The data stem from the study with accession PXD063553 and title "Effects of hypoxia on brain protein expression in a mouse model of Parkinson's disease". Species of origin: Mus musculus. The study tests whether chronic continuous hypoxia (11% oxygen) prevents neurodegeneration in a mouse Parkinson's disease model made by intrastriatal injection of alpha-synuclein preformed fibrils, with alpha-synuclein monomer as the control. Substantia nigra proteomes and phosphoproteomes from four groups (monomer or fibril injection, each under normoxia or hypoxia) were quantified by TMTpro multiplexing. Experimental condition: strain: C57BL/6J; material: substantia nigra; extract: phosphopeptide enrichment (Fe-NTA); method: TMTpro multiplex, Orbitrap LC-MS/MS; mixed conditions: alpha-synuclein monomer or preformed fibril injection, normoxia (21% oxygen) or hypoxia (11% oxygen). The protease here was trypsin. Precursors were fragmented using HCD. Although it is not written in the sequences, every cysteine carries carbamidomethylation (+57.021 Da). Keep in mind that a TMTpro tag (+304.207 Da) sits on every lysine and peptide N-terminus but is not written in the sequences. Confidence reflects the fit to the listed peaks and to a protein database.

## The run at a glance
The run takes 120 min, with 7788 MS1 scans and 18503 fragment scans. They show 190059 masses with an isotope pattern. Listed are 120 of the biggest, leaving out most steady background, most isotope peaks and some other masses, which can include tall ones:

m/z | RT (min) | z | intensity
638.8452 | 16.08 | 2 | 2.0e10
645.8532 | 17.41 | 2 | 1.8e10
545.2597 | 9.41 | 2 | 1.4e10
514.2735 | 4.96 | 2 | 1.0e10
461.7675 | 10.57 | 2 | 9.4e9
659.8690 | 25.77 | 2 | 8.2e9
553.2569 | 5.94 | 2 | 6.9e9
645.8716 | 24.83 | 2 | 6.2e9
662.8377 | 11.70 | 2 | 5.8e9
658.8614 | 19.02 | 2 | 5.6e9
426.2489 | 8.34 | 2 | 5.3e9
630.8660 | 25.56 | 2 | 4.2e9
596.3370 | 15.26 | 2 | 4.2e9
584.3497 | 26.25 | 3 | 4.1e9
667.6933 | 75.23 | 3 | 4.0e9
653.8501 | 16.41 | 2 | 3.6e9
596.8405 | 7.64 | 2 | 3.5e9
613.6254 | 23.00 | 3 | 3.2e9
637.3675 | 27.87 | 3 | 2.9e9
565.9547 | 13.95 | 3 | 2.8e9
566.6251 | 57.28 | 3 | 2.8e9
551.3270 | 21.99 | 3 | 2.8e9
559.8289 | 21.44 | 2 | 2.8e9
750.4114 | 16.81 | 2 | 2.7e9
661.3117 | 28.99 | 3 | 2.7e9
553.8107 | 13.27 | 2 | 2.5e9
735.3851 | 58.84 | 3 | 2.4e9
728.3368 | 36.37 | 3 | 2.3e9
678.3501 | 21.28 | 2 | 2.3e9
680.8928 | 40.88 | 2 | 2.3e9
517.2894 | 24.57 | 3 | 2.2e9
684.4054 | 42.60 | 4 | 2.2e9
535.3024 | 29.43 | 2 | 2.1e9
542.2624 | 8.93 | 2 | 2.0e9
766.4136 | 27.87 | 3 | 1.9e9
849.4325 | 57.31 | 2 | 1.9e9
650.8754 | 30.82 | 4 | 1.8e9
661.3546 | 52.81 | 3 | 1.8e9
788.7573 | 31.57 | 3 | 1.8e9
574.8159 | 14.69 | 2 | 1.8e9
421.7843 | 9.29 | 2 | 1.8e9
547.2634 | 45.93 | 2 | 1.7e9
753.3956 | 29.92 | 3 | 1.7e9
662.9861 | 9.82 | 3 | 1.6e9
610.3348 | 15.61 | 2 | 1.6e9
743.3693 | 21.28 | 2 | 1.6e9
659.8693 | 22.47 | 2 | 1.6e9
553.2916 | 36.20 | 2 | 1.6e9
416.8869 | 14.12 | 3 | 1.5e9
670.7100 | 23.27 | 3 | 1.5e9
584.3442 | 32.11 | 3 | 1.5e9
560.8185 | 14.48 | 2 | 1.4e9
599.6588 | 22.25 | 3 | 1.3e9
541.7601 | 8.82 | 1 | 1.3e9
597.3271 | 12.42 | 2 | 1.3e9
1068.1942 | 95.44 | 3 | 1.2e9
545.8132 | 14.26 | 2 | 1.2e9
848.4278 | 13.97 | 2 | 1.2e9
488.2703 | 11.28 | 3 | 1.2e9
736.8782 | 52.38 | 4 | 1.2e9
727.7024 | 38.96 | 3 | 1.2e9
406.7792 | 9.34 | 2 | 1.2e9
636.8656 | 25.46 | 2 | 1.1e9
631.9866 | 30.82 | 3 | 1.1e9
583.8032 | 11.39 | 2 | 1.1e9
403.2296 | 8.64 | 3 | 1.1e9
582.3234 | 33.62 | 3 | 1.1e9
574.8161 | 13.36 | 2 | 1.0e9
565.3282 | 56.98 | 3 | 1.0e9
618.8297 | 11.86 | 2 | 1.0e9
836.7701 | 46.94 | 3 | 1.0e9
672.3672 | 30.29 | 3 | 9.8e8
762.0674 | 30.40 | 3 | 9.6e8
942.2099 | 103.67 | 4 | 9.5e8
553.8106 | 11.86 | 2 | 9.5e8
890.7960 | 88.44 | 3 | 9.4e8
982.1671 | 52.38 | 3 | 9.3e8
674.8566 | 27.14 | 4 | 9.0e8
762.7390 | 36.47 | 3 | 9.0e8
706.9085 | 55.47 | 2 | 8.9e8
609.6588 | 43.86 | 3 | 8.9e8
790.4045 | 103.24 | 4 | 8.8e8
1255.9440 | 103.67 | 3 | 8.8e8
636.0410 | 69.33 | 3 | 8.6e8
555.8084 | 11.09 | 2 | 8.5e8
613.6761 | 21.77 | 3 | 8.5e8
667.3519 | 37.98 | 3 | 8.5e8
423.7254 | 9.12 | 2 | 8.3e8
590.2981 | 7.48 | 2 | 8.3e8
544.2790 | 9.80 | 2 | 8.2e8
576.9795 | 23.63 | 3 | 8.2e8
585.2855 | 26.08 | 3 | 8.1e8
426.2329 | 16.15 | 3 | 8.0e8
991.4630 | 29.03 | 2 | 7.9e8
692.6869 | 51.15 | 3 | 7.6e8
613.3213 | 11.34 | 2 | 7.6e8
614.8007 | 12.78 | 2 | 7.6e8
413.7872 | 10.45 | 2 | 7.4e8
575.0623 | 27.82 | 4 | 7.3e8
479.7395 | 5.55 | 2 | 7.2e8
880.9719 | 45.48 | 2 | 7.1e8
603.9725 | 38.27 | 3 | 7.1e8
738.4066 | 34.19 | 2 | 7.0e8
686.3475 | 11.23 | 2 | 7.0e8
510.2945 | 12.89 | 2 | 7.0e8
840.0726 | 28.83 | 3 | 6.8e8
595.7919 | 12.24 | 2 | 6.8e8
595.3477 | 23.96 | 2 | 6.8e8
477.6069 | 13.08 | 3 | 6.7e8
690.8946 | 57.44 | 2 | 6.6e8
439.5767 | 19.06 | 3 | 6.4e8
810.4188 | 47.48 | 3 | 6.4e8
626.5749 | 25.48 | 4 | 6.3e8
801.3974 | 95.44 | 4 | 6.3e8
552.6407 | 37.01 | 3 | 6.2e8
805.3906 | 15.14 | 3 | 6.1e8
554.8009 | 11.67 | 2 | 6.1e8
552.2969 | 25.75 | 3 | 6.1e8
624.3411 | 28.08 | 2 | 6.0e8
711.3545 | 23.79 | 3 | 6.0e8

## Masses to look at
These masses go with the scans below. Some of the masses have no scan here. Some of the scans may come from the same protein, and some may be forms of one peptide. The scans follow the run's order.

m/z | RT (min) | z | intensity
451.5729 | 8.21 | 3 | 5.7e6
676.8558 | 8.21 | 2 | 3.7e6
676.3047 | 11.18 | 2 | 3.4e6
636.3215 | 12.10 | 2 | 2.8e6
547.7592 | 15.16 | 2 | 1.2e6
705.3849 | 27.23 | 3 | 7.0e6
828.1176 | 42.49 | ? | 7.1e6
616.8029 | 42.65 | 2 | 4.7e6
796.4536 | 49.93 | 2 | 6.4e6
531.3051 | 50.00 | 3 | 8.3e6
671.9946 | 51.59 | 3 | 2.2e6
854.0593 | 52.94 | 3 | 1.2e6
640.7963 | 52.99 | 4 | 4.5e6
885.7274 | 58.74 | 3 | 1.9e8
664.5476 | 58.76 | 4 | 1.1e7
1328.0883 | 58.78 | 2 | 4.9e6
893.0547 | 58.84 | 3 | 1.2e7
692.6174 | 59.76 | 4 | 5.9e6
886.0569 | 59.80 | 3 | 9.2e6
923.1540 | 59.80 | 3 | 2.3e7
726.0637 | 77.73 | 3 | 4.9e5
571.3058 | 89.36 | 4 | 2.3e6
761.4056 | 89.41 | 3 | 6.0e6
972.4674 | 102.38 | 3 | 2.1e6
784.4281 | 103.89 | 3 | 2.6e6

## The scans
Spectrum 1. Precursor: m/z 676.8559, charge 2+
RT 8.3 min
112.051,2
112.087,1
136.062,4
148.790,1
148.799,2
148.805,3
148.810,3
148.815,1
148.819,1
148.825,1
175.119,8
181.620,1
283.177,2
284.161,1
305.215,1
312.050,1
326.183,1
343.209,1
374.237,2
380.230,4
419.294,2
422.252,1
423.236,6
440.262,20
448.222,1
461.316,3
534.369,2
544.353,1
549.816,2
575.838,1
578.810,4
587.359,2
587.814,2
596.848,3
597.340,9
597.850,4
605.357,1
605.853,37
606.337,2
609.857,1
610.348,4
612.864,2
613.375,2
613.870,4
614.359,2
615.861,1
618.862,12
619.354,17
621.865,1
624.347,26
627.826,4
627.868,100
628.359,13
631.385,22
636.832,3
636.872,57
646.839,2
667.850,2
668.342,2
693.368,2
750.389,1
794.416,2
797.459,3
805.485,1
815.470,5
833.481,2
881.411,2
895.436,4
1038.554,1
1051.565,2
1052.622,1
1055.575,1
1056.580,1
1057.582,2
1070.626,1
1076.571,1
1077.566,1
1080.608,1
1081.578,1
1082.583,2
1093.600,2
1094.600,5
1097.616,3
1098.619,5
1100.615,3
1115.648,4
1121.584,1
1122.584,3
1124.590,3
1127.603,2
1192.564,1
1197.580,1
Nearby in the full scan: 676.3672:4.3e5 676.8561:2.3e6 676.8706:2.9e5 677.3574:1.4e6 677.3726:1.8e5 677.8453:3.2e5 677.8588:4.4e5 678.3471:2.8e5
Labelled peaks: y1 175.119; y3 343.209; y4 440.262; y6 624.347; b1 461.316; y3-NH3 326.183; y4-H2O 422.252; y4-NH3 423.236; y6-H2O 606.337; y7-H3PO4 693.368; y8-H3PO4 794.416; b2-H2O 544.353; b3-H3PO4 631.385; b5-H3PO4 815.470; b5-H2O 895.436; b5-H2O++ 448.222; b8-H3PO4 1080.608; a2 534.369; precursor-H3PO4++ 627.868; precursor-H2O++ 667.850; precursor-NH3++ 668.342; R-NH3 immonium 112.087; cleaved tag 305.215
Possible peptides:
- RTS[Phospho]PSPPAR [95%]
From: Coiled-coil domain-containing protein 177 (Ccdc177, Q3UHB8)

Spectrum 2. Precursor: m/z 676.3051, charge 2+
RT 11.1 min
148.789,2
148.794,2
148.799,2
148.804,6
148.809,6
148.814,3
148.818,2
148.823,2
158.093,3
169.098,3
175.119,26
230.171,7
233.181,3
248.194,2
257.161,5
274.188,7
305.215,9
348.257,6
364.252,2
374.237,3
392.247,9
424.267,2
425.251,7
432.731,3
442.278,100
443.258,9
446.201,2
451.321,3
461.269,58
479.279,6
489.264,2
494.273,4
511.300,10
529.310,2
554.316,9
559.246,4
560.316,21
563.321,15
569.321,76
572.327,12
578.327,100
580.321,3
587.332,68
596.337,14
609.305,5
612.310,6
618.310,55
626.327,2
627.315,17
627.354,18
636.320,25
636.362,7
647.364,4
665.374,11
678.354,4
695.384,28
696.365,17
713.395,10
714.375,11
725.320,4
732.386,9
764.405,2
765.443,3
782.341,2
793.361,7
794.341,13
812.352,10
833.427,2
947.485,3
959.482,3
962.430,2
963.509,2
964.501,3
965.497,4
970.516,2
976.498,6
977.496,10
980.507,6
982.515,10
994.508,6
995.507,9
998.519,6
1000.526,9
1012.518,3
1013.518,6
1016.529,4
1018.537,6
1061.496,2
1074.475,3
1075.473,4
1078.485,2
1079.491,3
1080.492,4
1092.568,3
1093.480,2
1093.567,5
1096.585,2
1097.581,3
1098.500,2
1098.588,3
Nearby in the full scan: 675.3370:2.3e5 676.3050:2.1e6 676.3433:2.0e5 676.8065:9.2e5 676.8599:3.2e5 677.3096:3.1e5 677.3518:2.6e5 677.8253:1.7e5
Labelled peaks: y1 175.119; y2 274.188; y4 442.278; y7 793.361; b1 392.247; b2 559.246; y1-NH3 158.093; y2-NH3 257.161; y4-H2O 424.267; y4-NH3 425.251; y5-H3PO4 511.300; y7-H3PO4 695.384; b2-H3PO4 461.269; b4-H2O 725.320; b5-H3PO4 812.352; a1 364.252; precursor-H3PO4++ 627.315; cleaved tag 305.215
Possible peptides:
- SS[Phospho]PSS[Phospho]PAVR [55%]
- SS[Phospho]PS[Phospho]SPAVR [40%]
Localization is not certain.
From: Trafficking protein particle complex subunit 14 (Trappc14, Q3UTZ3)

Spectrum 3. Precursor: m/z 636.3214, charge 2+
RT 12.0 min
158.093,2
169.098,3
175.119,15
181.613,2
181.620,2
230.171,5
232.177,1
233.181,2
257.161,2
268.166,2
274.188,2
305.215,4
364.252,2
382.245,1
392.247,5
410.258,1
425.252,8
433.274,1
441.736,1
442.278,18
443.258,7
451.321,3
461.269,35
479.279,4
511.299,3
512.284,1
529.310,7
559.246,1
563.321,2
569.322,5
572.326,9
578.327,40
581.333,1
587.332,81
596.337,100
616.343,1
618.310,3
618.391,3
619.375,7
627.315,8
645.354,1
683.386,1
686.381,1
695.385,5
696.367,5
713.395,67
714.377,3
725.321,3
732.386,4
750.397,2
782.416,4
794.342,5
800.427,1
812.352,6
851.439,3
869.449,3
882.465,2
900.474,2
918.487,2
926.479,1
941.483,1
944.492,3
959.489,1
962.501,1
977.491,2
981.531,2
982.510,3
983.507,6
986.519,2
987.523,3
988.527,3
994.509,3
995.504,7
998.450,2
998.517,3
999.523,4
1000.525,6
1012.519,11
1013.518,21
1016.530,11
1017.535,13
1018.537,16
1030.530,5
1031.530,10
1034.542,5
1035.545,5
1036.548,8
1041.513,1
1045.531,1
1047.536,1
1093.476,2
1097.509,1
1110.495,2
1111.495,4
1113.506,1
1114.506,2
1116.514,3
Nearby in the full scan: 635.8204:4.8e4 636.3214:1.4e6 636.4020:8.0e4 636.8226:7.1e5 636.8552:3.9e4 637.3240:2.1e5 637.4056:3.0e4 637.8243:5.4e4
Labelled peaks: y1 175.119; y2 274.188; y4 442.278; y5 529.310; y6 616.343; y7 713.395; b1 392.247; b2 559.246; b7 998.450; y1-NH3 158.093; y2-NH3 257.161; y4-NH3 425.252; y5-H2O 511.299; y5-NH3 512.284; y7-H2O 695.385; y7-NH3 696.367; y8-H3PO4 782.416; b2-H3PO4 461.269; b4-H3PO4 645.354; b4-H2O 725.321; b5-H3PO4 732.386; b5-H2O 812.352; b7-H3PO4 900.474; a1 364.252; precursor-H3PO4++ 587.332; precursor-H2O++ 627.315; internal PA 169.098; internal PAV 268.166; cleaved tag 305.215
Possible peptides:
- SS[Phospho]PSSPAVR [98%]
From: Trafficking protein particle complex subunit 14 (Trappc14, Q3UTZ3)

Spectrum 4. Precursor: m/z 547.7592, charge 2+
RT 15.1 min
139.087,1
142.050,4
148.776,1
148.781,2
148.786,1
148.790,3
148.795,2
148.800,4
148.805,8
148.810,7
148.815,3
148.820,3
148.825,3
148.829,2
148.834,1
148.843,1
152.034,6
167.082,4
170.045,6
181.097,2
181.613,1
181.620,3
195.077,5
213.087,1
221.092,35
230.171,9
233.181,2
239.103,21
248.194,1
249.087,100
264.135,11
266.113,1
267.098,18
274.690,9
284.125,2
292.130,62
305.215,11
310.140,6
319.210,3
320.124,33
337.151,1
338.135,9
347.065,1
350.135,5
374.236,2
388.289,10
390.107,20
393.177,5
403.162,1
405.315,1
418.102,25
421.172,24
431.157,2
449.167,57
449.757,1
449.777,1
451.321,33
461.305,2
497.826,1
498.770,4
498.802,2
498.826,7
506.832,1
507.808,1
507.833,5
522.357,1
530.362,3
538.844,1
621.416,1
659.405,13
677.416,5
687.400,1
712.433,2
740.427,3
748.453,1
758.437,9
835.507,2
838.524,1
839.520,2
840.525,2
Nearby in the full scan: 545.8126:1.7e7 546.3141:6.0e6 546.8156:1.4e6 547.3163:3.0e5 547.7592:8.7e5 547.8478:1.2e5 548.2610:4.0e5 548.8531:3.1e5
Labelled peaks: no ion series assigned
Possible peptides: none found

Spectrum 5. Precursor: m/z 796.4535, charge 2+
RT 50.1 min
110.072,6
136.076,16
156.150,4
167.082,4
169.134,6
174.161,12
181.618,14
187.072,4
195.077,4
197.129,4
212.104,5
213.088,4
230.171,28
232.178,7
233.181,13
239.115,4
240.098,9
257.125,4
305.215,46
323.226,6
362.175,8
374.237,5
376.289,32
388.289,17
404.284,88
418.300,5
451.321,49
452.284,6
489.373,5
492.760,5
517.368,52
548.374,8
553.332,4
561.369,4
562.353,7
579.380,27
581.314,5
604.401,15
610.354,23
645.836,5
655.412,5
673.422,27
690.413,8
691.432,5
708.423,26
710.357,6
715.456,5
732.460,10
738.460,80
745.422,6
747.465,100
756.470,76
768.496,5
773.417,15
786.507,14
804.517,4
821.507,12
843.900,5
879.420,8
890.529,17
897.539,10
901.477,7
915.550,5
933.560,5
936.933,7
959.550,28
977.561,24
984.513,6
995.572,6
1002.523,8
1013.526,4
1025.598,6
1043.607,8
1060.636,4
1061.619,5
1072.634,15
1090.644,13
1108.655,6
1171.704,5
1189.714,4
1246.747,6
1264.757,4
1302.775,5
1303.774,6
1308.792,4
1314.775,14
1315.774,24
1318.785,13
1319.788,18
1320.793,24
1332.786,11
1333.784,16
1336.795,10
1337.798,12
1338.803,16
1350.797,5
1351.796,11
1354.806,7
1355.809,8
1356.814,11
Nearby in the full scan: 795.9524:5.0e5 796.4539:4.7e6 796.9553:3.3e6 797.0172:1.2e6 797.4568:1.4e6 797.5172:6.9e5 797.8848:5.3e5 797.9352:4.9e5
Labelled peaks: y1 451.321; y2 579.380; y3 708.423; y4 821.507; b1 404.284; b2 517.368; b3 604.401; b6 1013.526; y2-H2O 561.369; y2-NH3 562.353; y3-H2O 690.413; y5-H3PO4 890.529; y6-H3PO4 977.561; y7-H3PO4 1090.644; b4-H3PO4 673.422; b5-H3PO4 786.507; b6-H3PO4 915.550; b7-H3PO4 1043.607; a1 376.289; a2 489.373; precursor-H3PO4++ 747.465; cleaved tag 305.215
Possible peptides:
- VISS[Phospho]IEQK [99%]
From: 14-3-3 protein beta/alpha (Ywhab, Q9CQV8) (or a close relative)

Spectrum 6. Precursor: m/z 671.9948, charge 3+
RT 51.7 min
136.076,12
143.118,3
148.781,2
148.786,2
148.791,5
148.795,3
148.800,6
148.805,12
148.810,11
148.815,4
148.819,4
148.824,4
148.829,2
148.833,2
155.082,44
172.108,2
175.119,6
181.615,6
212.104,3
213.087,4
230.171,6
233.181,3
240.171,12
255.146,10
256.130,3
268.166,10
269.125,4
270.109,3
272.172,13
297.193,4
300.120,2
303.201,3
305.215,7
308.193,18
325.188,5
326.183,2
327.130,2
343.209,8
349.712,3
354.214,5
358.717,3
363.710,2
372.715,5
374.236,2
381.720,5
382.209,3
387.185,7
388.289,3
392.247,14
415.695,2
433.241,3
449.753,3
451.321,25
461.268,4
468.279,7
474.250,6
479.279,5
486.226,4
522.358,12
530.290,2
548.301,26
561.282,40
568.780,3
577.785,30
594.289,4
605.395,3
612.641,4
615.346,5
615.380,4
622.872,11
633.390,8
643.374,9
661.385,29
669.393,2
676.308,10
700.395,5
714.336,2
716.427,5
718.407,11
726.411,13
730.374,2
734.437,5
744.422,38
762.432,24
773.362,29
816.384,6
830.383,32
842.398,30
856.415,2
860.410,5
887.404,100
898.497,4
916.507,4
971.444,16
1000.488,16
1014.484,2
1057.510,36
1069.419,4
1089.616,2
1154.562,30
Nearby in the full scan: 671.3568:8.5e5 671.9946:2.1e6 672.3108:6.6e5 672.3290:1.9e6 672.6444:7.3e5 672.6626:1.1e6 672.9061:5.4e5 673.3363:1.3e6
Labelled peaks: y1 175.119; y2 272.172; y3 343.209; y3++ 172.108; y4 474.250; y5 561.282; y6 676.308; y7 773.362; y7++ 387.185; y8 830.383; y8++ 415.695; y9 887.404; y10 1000.488; y11 1057.510; y12 1154.562; y12++ 577.785; b1 392.247; b2 479.279; b5 860.410; b7 1014.484; y2-NH3 255.146; y3-NH3 326.183; y12-H2O++ 568.780; b2-H2O 461.268; b3-H3PO4 548.301; b4-H3PO4 661.385; b5-H3PO4 762.432; b5-H2O 842.398; b7-H3PO4 916.507; internal PG 155.082; internal GGP 212.104; internal PD 213.087; internal TPG 256.130; internal PGL 268.166; internal GPD 270.109; internal PDS 300.120; internal PGLG 325.188; internal GGPD 327.130; internal PGLGG 382.209; cleaved tag 305.215
Possible peptides:
- SSS[Phospho]LTPGLGGPDSMAPR [95%]
From: Protein shisa-7 (Shisa7, Q8C3Q5)

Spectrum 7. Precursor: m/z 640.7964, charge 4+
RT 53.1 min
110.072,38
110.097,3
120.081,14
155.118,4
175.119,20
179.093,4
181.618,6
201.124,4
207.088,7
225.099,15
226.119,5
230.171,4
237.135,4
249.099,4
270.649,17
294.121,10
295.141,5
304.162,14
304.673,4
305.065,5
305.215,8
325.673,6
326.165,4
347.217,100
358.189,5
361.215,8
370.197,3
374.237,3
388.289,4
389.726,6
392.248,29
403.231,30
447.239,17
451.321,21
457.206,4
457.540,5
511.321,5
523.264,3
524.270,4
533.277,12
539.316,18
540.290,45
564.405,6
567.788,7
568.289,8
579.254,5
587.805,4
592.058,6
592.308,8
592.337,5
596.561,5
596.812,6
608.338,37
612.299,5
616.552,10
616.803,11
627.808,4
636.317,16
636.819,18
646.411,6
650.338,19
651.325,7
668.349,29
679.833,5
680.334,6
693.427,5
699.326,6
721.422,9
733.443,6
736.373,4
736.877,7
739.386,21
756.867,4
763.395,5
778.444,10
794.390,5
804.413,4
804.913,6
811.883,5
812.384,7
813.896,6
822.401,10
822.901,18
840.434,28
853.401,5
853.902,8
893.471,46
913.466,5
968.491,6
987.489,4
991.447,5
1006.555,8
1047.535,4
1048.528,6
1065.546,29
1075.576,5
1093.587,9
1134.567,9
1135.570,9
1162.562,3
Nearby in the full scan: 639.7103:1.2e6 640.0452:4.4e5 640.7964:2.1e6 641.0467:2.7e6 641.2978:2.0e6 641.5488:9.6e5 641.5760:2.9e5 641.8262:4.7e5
Labelled peaks: y1 175.119; y2 304.162; y3 403.231; y4 540.290; y4++ 270.649; y5 668.349; y6 739.386; y6++ 370.197; y7 840.434; y8 968.491; y9 1065.546; y9++ 533.277; y11+++ 457.206; b1 392.248; b2 539.316; b6 991.447; y4-NH3 523.264; y5-H2O 650.338; y5-NH3 651.325; y5-H2O++ 325.673; y5-NH3++ 326.165; y9-H2O 1047.535; y9-NH3 1048.528; y9-H2O++ 524.270; y10-H3PO4 1134.567; y10-H3PO4++ 567.788; y11-H3PO4++ 636.317; y12-H3PO4++ 679.833; y13-H3PO4++ 736.373; y15-H3PO4++ 822.401; b3-H3PO4 608.338; b4-H3PO4 721.422; b5-H3PO4 778.444; b6-H3PO4 893.471; b7-H3PO4 1006.555; b8-H3PO4 1093.587; b10-H3PO4++ 699.326; b12-H3PO4++ 811.883; a2 511.321; internal LS 201.124; internal SH-H2O 207.088; internal SH 225.099; internal PQ 226.119; internal HV 237.135; internal HS[Phospho] 305.065; H immonium 110.072; F immonium 120.081; cleaved tag 305.215; y11+++ 13C 457.540; y10-H3PO4++ 13C 568.289; y11-H3PO4++ 13C 636.819; y12-H3PO4++ 13C 680.334; y13-H3PO4++ 13C 736.877; b12-H3PO4++ 13C 812.384; y15-H3PO4++ 13C 822.901; y10-H3PO4 13C 1135.570
Possible peptides:
- SFS[Phospho]LGDLSHS[Phospho]PQTAQHVER [99%]
From: Coiled-coil domain-containing protein 177 (Ccdc177, Q3UHB8)

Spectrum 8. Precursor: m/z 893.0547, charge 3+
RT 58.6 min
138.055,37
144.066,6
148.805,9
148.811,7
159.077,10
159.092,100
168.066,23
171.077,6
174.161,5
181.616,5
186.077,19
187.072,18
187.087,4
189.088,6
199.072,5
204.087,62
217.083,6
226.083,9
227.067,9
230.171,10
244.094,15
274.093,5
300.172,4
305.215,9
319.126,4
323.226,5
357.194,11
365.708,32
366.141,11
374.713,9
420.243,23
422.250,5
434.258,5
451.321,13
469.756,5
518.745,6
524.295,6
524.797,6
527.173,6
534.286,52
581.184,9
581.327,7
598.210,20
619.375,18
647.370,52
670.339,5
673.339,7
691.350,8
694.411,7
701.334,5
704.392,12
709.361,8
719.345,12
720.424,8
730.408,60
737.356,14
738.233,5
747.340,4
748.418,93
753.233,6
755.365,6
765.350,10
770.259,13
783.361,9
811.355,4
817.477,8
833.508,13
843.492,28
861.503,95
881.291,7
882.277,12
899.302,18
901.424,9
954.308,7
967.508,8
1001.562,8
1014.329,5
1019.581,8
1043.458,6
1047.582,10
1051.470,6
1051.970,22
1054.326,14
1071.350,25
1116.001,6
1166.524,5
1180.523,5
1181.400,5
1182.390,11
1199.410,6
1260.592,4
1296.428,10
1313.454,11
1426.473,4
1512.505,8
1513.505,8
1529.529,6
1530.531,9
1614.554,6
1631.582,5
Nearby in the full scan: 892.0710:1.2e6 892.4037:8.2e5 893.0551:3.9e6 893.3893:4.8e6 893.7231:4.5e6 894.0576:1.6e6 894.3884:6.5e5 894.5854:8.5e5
Labelled peaks: y5 527.173; y6 598.210; y8 770.259; y9 899.302; y10 1014.329; y11 1071.350; y12 1199.410; y13 1313.454; y15 1529.529; b1 420.243; b2 534.286; b3 647.370; b4 748.418; b5 861.503; b6 1047.582; y6-NH3 581.184; y8-NH3 753.233; y9-H2O 881.291; y9-NH3 882.277; y11-NH3 1054.326; y12-H2O 1181.400; y12-NH3 1182.390; y13-NH3 1296.428; y15-NH3 1512.505; b4-H2O 730.408; b5-H2O 843.492; a3 619.375; a4 720.424; a5 833.508; a6 1019.581; internal EG-CO 159.077; internal TS-H2O 171.077; internal EG 187.072; internal TS 189.088; internal SE-H2O 199.072; internal SE 217.083; internal EN-H2O 226.083; internal EN 244.094; internal LW 300.172; W immonium 159.092; cleaved tag 305.215; y15-NH3 13C 1513.505; y15 13C 1530.531
Possible peptides:
- DNLTLWTSENQGDEGDAGEGEN + a sodium ion in place of a proton (+21.982 Da) (site open) [90%]
From: 14-3-3 protein beta/alpha (Ywhab, Q9CQV8)

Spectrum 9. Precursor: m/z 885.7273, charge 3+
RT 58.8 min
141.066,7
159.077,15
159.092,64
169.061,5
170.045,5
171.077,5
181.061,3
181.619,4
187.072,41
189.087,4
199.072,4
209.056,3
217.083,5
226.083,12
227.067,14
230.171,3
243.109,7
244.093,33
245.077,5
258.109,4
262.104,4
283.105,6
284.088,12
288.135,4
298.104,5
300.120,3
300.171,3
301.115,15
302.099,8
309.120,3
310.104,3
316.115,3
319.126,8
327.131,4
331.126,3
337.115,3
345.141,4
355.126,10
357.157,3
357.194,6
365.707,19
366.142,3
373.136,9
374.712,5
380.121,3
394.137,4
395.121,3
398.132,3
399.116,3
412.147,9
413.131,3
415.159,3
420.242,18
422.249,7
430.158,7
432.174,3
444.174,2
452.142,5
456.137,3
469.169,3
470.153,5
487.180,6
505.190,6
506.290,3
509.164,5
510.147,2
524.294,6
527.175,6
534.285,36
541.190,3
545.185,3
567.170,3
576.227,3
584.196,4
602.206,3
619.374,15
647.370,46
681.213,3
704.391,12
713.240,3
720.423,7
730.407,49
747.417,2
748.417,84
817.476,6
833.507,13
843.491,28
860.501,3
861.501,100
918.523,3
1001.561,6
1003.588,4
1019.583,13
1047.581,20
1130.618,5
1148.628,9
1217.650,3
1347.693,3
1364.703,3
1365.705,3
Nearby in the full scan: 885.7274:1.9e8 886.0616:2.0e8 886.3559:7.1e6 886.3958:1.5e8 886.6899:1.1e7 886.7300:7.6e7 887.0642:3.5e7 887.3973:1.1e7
Against scan 8, this peptide measures about 21.98 Da lighter. Recurring here: that scan's b1, b2, b3, b4, b5 and b6. Moved by the same mass: scan 8's y5 to 505.190, y6 to 576.227.
Labelled peaks: y2 262.104; y3 319.126; y5 505.190; y6 576.227; b1 420.242; b2 534.285; b3 647.370; b4 748.417; b5 861.501; b6 1047.581; b7 1148.628; b9 1364.703; y2-H2O 244.093; y2-NH3 245.077; y3-H2O 301.115; y3-NH3 302.099; y4-H2O 430.158; y5-H2O 487.180; b4-H2O 730.407; b5-H2O 843.491; b7-H2O 1130.618; b8-H2O 1217.650; a2 506.290; a3 619.374; a4 720.423; a5 833.507; a6 1019.583; internal EG-CO 159.077; internal EG-H2O 169.061; internal TS-H2O 171.077; internal EG 187.072; internal TS 189.087; internal SE-H2O 199.072; internal SE 217.083; internal NQ 243.109; internal AGE 258.109; internal WT 288.135; internal EGE-H2O 298.104; internal LW 300.171; internal EGE 316.115; internal SEN 331.126; internal EGDA 373.136; internal NQGD 415.159; internal TSEN 432.174; W immonium 159.092; b9 13C 1365.705
Possible peptides:
- DNLTLWTSENQGDEGDAGEGEN [99%]
From: 14-3-3 protein beta/alpha (Ywhab, Q9CQV8)

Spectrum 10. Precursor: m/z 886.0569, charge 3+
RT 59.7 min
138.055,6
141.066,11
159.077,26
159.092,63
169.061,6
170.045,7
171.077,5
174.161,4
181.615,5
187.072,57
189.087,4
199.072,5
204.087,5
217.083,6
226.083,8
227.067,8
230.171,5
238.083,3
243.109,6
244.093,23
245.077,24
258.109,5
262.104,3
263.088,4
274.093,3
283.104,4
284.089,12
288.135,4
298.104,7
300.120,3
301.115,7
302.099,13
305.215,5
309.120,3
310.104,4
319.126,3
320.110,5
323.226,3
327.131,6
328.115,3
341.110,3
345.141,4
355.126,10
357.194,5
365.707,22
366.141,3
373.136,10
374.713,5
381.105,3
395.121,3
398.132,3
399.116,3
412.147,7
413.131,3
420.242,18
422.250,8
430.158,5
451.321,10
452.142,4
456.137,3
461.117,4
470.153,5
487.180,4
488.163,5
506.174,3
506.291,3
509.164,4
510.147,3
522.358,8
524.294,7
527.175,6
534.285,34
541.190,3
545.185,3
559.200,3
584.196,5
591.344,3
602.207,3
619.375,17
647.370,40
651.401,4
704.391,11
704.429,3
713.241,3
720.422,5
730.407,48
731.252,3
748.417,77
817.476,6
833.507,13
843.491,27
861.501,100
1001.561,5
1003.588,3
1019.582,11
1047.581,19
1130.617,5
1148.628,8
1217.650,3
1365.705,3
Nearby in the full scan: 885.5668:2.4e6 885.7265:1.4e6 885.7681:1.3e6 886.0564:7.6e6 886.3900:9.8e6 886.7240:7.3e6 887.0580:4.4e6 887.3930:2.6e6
Compared with scan 9, this peptide measures about 0.99 Da heavier. The peaks in common include that scan's b2, b3, b4, b5, b6, b7, y2 and y3.
Labelled peaks: y2 262.104; y3 319.126; b1 420.242; b2 534.285; b3 647.370; b4 748.417; b5 861.501; b6 1047.581; b7 1148.628; y2-H2O 244.093; y2-NH3 245.077; y3-H2O 301.115; y3-NH3 302.099; y4-H2O 430.158; y5-H2O 487.180; y5-NH3 488.163; y6-NH3 559.200; y8-NH3 731.252; b4-H2O 730.407; b5-H2O 843.491; b7-H2O 1130.617; b8-H2O 1217.650; a2 506.291; a3 619.375; a4 720.422; a5 833.507; a6 1019.582; internal EG-CO 159.077; internal EG-H2O 169.061; internal TS-H2O 171.077; internal EG 187.072; internal TS 189.087; internal SE-H2O 199.072; internal SE 217.083; internal AGE 258.109; internal WT 288.135; internal EN[Deamidated]Q-H2O 355.126; internal EN[Deamidated]Q 373.136; W immonium 159.092; cleaved tag 305.215
Possible peptides:
- DNLTLWTSEN[Deamidated]QGDEGDAGEGEN [60%]
- DNLTLWTSENQ[Deamidated]GDEGDAGEGEN [15%]
Localization is not certain.
From: 14-3-3 protein beta/alpha (Ywhab, Q9CQV8), if the peptide is right

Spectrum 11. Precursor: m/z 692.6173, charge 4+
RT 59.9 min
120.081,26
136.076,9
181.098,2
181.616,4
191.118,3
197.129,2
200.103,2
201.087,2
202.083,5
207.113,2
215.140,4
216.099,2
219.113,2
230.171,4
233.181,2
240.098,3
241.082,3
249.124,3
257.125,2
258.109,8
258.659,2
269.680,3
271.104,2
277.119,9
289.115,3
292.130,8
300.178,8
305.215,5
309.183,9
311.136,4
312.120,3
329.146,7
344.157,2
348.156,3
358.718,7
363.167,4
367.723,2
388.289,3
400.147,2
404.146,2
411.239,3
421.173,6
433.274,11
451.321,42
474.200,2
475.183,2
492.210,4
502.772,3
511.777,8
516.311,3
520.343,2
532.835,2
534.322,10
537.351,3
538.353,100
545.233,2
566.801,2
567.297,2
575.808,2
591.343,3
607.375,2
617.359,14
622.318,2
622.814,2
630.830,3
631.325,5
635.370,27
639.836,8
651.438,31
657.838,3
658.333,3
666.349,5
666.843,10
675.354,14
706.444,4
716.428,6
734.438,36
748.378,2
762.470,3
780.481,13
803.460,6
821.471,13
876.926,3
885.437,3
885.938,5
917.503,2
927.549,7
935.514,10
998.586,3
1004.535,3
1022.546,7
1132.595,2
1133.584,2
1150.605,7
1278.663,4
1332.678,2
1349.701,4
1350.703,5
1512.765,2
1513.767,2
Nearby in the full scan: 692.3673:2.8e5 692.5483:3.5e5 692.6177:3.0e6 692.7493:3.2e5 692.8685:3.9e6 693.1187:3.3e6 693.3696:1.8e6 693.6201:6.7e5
Labelled peaks: y1 451.321; y2 538.353; y2++ 269.680; y3 651.438; y4 780.481; y5 927.549; y6 998.586; b1 433.274; b2 534.322; b3 635.370; b4 734.438; b5 821.471; b6 935.514; b7 1022.546; b8 1150.605; b9 1278.663; b10 1349.701; b11 1512.765; y2-H2O 520.343; y4-H2O 762.470; b2-H2O 516.311; b3-H2O 617.359; b4-H2O 716.428; b5-H2O 803.460; b6-H2O 917.503; b7-H2O 1004.535; b8-H2O 1132.595; b8-NH3 1133.584; b10-NH3 1332.678; a3 607.375; a4 706.444; internal AF-CO 191.118; internal QA 200.103; internal EA 201.087; internal SN 202.083; internal SQ 216.099; internal AF 219.113; internal QE-H2O 240.098; internal FE-CO 249.124; internal QQ 257.125; internal QE 258.109; internal SNS-H2O 271.104; internal FE 277.119; internal SNS 289.115; internal YQ 292.130; internal QEA-H2O 311.136; internal QEA 329.146; internal SQQ 344.157; internal EAF 348.156; internal QAY 363.167; internal YQE 421.173; internal AYQE 492.210; F immonium 120.081; Y immonium 136.076; cleaved tag 305.215; b10 13C 1350.703; b11 13C 1513.767
Possible peptides:
- QTTVSNSQQAYQEAFEISK [99%]
From: 14-3-3 protein beta/alpha (Ywhab, Q9CQV8)

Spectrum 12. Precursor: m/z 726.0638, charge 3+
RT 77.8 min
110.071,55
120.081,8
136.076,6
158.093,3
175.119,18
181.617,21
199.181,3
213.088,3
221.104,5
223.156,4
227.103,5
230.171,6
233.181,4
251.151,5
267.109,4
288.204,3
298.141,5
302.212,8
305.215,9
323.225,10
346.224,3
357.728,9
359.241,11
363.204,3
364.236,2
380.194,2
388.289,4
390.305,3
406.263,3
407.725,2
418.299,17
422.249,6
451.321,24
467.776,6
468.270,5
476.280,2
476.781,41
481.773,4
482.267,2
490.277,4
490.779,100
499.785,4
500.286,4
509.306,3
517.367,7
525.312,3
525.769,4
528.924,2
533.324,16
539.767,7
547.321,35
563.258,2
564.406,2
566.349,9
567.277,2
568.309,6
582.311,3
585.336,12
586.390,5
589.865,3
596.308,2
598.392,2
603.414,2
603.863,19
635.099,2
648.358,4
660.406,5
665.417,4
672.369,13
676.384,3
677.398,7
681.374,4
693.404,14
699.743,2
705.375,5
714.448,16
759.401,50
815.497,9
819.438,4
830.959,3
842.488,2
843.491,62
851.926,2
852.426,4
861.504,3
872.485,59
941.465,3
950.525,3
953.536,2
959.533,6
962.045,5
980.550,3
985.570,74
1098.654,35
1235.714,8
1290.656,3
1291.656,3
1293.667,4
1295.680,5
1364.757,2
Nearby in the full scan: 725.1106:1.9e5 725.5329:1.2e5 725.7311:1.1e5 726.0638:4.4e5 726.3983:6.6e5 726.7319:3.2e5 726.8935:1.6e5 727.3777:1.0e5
Labelled peaks: y1 175.119; y2 288.204; y3 359.241; y5 585.336; y6 672.369; y7 759.401; y8 872.485; y9 985.570; y10 1098.654; y11 1235.714; y12 1364.757; b1 418.299; b2 517.367; b5 941.465; b6++ 539.767; b7++ 596.308; y1-NH3 158.093; y5-NH3 568.309; y15-H3PO4++ 830.959; b3-H3PO4 586.390; b4-H3PO4 714.448; b5-H3PO4 843.491; b6-H3PO4 980.550; b6-H3PO4++ 490.779; b7-H3PO4++ 547.321; b8-H3PO4++ 603.863; b9-H3PO4++ 660.406; a1 390.305; precursor-H3PO4+++ 693.404; internal HL-CO 223.156; internal PE 227.103; internal HL 251.151; internal EH 267.109; internal PEA 298.141; internal HLL 364.236; internal EHL 380.194; H immonium 110.071; cleaved tag 305.215
Possible peptides:
- LVS[Phospho]QEHLLLSSPEALR [99%]
From: Protein shisa-7 (Shisa7, Q8C3Q5)

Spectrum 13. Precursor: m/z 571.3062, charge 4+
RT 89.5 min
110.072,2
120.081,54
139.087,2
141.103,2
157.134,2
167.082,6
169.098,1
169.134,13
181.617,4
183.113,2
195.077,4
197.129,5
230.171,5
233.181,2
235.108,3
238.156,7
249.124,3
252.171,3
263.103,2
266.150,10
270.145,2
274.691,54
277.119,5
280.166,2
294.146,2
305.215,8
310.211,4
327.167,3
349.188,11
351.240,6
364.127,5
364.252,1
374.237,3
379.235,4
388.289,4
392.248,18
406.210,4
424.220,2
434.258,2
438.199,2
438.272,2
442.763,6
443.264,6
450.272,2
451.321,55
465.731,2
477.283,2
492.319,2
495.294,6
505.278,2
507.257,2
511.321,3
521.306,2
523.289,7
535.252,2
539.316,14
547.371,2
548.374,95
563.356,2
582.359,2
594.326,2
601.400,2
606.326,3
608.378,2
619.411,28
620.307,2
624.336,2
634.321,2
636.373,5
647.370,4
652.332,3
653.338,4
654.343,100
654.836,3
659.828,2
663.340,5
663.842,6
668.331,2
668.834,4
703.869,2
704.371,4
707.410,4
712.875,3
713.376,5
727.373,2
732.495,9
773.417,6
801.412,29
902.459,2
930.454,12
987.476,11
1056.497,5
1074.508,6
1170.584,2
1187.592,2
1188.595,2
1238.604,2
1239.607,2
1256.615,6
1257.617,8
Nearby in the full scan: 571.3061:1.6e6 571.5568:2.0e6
Labelled peaks: y1 451.321; y2 548.374; y2++ 274.691; y3 619.411; y3++ 310.211; y4 732.495; b1 392.248; b2 539.316; b3 654.343; b4 801.412; b5 930.454; b6 987.476; b7 1074.508; b8 1187.592; y3-H2O 601.400; b2-H2O 521.306; b7-H2O 1056.497; b9-H3PO4 1256.615; a1 364.252; a2 511.321; a4 773.417; a5 902.459; internal AP-CO 141.103; internal AP 169.098; internal PV-CO 169.134; internal PV 197.129; internal FD-CO 235.108; internal FE-CO 249.124; internal FD 263.103; internal FE 277.119; internal S[Phospho]PV 364.127; F immonium 120.081; cleaved tag 305.215; b8 13C 1188.595; b9-H3PO4 13C 1257.617
Possible peptides:
- SFDFEGSLS[Phospho]PVIAPK [99%]
From: Anaphase-promoting complex subunit 1 (Anapc1, P53995)

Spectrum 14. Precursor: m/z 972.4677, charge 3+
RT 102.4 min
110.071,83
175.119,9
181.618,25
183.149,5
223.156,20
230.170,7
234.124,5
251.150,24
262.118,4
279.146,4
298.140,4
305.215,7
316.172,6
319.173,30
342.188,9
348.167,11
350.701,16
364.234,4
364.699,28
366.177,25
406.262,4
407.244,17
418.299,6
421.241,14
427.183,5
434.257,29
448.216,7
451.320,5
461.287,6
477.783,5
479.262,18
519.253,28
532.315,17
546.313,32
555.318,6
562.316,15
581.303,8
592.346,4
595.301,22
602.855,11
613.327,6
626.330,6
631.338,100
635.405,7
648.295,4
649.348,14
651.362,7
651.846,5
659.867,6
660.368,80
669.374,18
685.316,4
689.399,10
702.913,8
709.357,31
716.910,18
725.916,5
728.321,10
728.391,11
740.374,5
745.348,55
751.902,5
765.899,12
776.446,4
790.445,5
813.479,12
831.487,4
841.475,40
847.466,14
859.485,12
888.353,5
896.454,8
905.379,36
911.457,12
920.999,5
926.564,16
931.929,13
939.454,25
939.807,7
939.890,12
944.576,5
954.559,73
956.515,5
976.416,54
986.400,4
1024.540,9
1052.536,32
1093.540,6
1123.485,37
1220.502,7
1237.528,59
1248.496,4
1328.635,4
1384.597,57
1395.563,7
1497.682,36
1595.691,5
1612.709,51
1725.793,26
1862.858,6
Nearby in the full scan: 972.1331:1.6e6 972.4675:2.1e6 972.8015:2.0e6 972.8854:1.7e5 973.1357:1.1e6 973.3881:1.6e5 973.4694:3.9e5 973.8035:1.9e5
Labelled peaks: y1 175.119; y3 319.173; y4 448.216; y5 519.253; y6 648.295; y7 745.348; y8 905.379; y9 976.416; y10 1123.485; y11 1237.528; y12 1384.597; y13 1497.682; y14 1612.709; y15 1725.793; y16 1862.858; y16++ 931.929; y19++ 1093.540; b1 434.257; b2 562.316; b5 939.454; b6 1052.536; b7++ 595.301; b8++ 651.846; b9++ 709.357; b10++ 765.899; b12++ 896.454; y7-NH3 728.321; y8-NH3 888.353; y11-NH3 1220.502; y14-NH3 1595.691; b3-H3PO4 631.338; b4-H3PO4 728.391; b5-H3PO4 841.475; b6-H3PO4 954.559; b7-H3PO4++ 546.313; b8-H3PO4++ 602.855; b9-H3PO4++ 660.368; b10-H3PO4++ 716.910; b11-H3PO4++ 790.445; b12-H3PO4++ 847.466; b13-H3PO4++ 920.999; b14-H3PO4++ 956.515; a1 406.262; a5 911.457; a6 1024.540; internal LH-CO 223.156; internal FN-CO 234.124; internal LH 251.150; internal FN 262.118; internal PEA 298.140; internal LLH 364.234; internal HLD 366.177; internal PEAE 427.183; internal PLLH 461.287; internal LHLD 479.262; internal PLLHLD 689.399; H immonium 110.071; cleaved tag 305.215
Possible peptides:
- EQS[Phospho]PLLHLDLFNFACPEAEGSR with an M+1 precursor [99%]
From: Coiled-coil domain-containing protein 177 (Ccdc177, Q3UHB8)

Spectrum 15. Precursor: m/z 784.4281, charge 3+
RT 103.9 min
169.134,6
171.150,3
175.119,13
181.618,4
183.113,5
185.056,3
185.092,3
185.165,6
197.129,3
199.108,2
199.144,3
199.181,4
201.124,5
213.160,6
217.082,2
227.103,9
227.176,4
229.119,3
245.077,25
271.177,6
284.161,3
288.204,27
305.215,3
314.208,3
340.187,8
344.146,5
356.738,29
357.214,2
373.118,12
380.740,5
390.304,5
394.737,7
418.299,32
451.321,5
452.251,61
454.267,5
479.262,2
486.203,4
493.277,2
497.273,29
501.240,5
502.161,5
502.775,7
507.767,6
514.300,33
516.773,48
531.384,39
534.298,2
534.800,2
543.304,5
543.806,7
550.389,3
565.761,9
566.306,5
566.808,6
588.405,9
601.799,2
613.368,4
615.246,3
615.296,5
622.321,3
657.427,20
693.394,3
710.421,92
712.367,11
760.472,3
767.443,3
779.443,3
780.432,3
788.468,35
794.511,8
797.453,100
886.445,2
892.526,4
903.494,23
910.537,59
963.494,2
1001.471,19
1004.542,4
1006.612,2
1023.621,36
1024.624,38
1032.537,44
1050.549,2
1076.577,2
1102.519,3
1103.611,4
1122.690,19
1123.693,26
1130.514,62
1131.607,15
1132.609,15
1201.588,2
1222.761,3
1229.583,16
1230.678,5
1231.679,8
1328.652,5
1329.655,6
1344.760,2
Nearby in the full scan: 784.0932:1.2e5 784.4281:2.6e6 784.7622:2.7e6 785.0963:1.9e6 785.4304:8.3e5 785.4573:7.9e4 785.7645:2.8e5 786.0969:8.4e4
Labelled peaks: y1 175.119; y2 288.204; y4 514.300; y5 613.368; y6 710.421; y7 797.453; y8 910.537; y9 1023.621; y10 1122.690; b1 418.299; b2 531.384; b3 588.405; b5 886.445; b6 1001.471; b7 1130.514; b8 1229.583; b9 1328.652; y2-NH3 271.177; y4-NH3 497.273; y6-NH3 693.394; y7-H2O 779.443; y7-NH3 780.432; y8-H2O 892.526; b4-H3PO4 657.427; b5-H3PO4 788.468; b6-H3PO4 903.494; b7-H3PO4 1032.537; b8-H3PO4 1131.607; b9-H3PO4 1230.678; a1 390.304; a7 1102.519; a8 1201.588; internal PV-CO 169.134; internal VV-CO 171.150; internal LS-H2O 183.113; internal SP 185.092; internal VL-CO 185.165; internal PV 197.129; internal PE-CO 199.108; internal VV 199.144; internal LL-CO 199.181; internal LS 201.124; internal VL 213.160; internal DE-CO 217.082; internal PE 227.103; internal LL 227.176; internal EV 229.119; internal DE 245.077; internal SPV 284.161; internal LLS 314.208; internal PEL 340.187; internal DEV 344.146; cleaved tag 305.215; y9 13C 1024.624; y10 13C 1123.693; b8-H3PO4 13C 1132.609; b9-H3PO4 13C 1231.679; b9 13C 1329.655
Possible peptides:
- LLGS[Phospho]MDEVVLLSPVPELR [99%]
From: Anaphase-promoting complex subunit 1 (Anapc1, P53995)

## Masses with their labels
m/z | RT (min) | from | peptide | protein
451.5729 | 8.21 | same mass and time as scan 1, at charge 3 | RTS[Phospho]PSPPAR | Ccdc177
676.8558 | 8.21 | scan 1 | RTS[Phospho]PSPPAR | Ccdc177
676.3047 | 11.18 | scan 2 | SS[Phospho]PSS[Phospho]PAVR (site uncertain) | Trappc14
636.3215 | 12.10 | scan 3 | SS[Phospho]PSSPAVR | Trappc14
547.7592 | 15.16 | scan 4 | unassigned | -
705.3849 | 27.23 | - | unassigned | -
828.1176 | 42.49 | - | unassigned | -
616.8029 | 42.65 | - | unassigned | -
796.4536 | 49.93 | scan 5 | VISS[Phospho]IEQK | Ywhab (or a close relative)
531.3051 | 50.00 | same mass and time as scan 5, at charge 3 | VISS[Phospho]IEQK | Ywhab (or a close relative)
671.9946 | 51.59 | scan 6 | SSS[Phospho]LTPGLGGPDSMAPR | Shisa7
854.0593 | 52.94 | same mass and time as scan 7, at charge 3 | SFS[Phospho]LGDLSHS[Phospho]PQTAQHVER | Ccdc177
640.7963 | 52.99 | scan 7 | SFS[Phospho]LGDLSHS[Phospho]PQTAQHVER | Ccdc177
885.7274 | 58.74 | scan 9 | DNLTLWTSENQGDEGDAGEGEN | Ywhab
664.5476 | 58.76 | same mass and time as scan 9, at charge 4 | DNLTLWTSENQGDEGDAGEGEN | Ywhab
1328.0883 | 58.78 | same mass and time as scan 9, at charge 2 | DNLTLWTSENQGDEGDAGEGEN | Ywhab
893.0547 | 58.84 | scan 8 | DNLTLWTSENQGDEGDAGEGEN and a sodium ion in place of a proton (+21.982 Da), position not fixed by the fragments | Ywhab
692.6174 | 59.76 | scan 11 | QTTVSNSQQAYQEAFEISK | Ywhab
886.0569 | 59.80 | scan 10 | DNLTLWTSEN[Deamidated]QGDEGDAGEGEN (uncertain) | Ywhab, if the peptide is right
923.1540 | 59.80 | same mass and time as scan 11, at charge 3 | QTTVSNSQQAYQEAFEISK | Ywhab
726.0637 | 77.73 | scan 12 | LVS[Phospho]QEHLLLSSPEALR | Shisa7
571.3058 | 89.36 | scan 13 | SFDFEGSLS[Phospho]PVIAPK | Anapc1
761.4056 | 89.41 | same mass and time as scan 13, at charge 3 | SFDFEGSLS[Phospho]PVIAPK | Anapc1
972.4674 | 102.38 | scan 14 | EQS[Phospho]PLLHLDLFNFACPEAEGSR with an M+1 precursor | Ccdc177
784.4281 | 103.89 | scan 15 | LLGS[Phospho]MDEVVLLSPVPELR | Anapc1

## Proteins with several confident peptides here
- Scans 1, 7 and 14: 3 peptides of Coiled-coil domain-containing protein 177 (Ccdc177, Q3UHB8). These scans cover residues 64-85, 207-215 and 301-319 of its 706 residues.
- Scans 5, 8, 9 and 11: 3 peptides of 14-3-3 protein beta/alpha (Ywhab, Q9CQV8). These scans cover residues 63-70, 141-159 and 225-246 of its 246 residues. 1 of the peptides could also come from a close relative. Scan 10 may belong here too.
- Scans 6 and 12: 2 peptides of Protein shisa-7 (Shisa7, Q8C3Q5). These scans cover residues 248-264 and 428-443 of its 558 residues.
- Scans 13 and 15: 2 peptides of Anaphase-promoting complex subunit 1 (Anapc1, P53995). These scans cover residues 544-561 and 680-694 of its 1944 residues.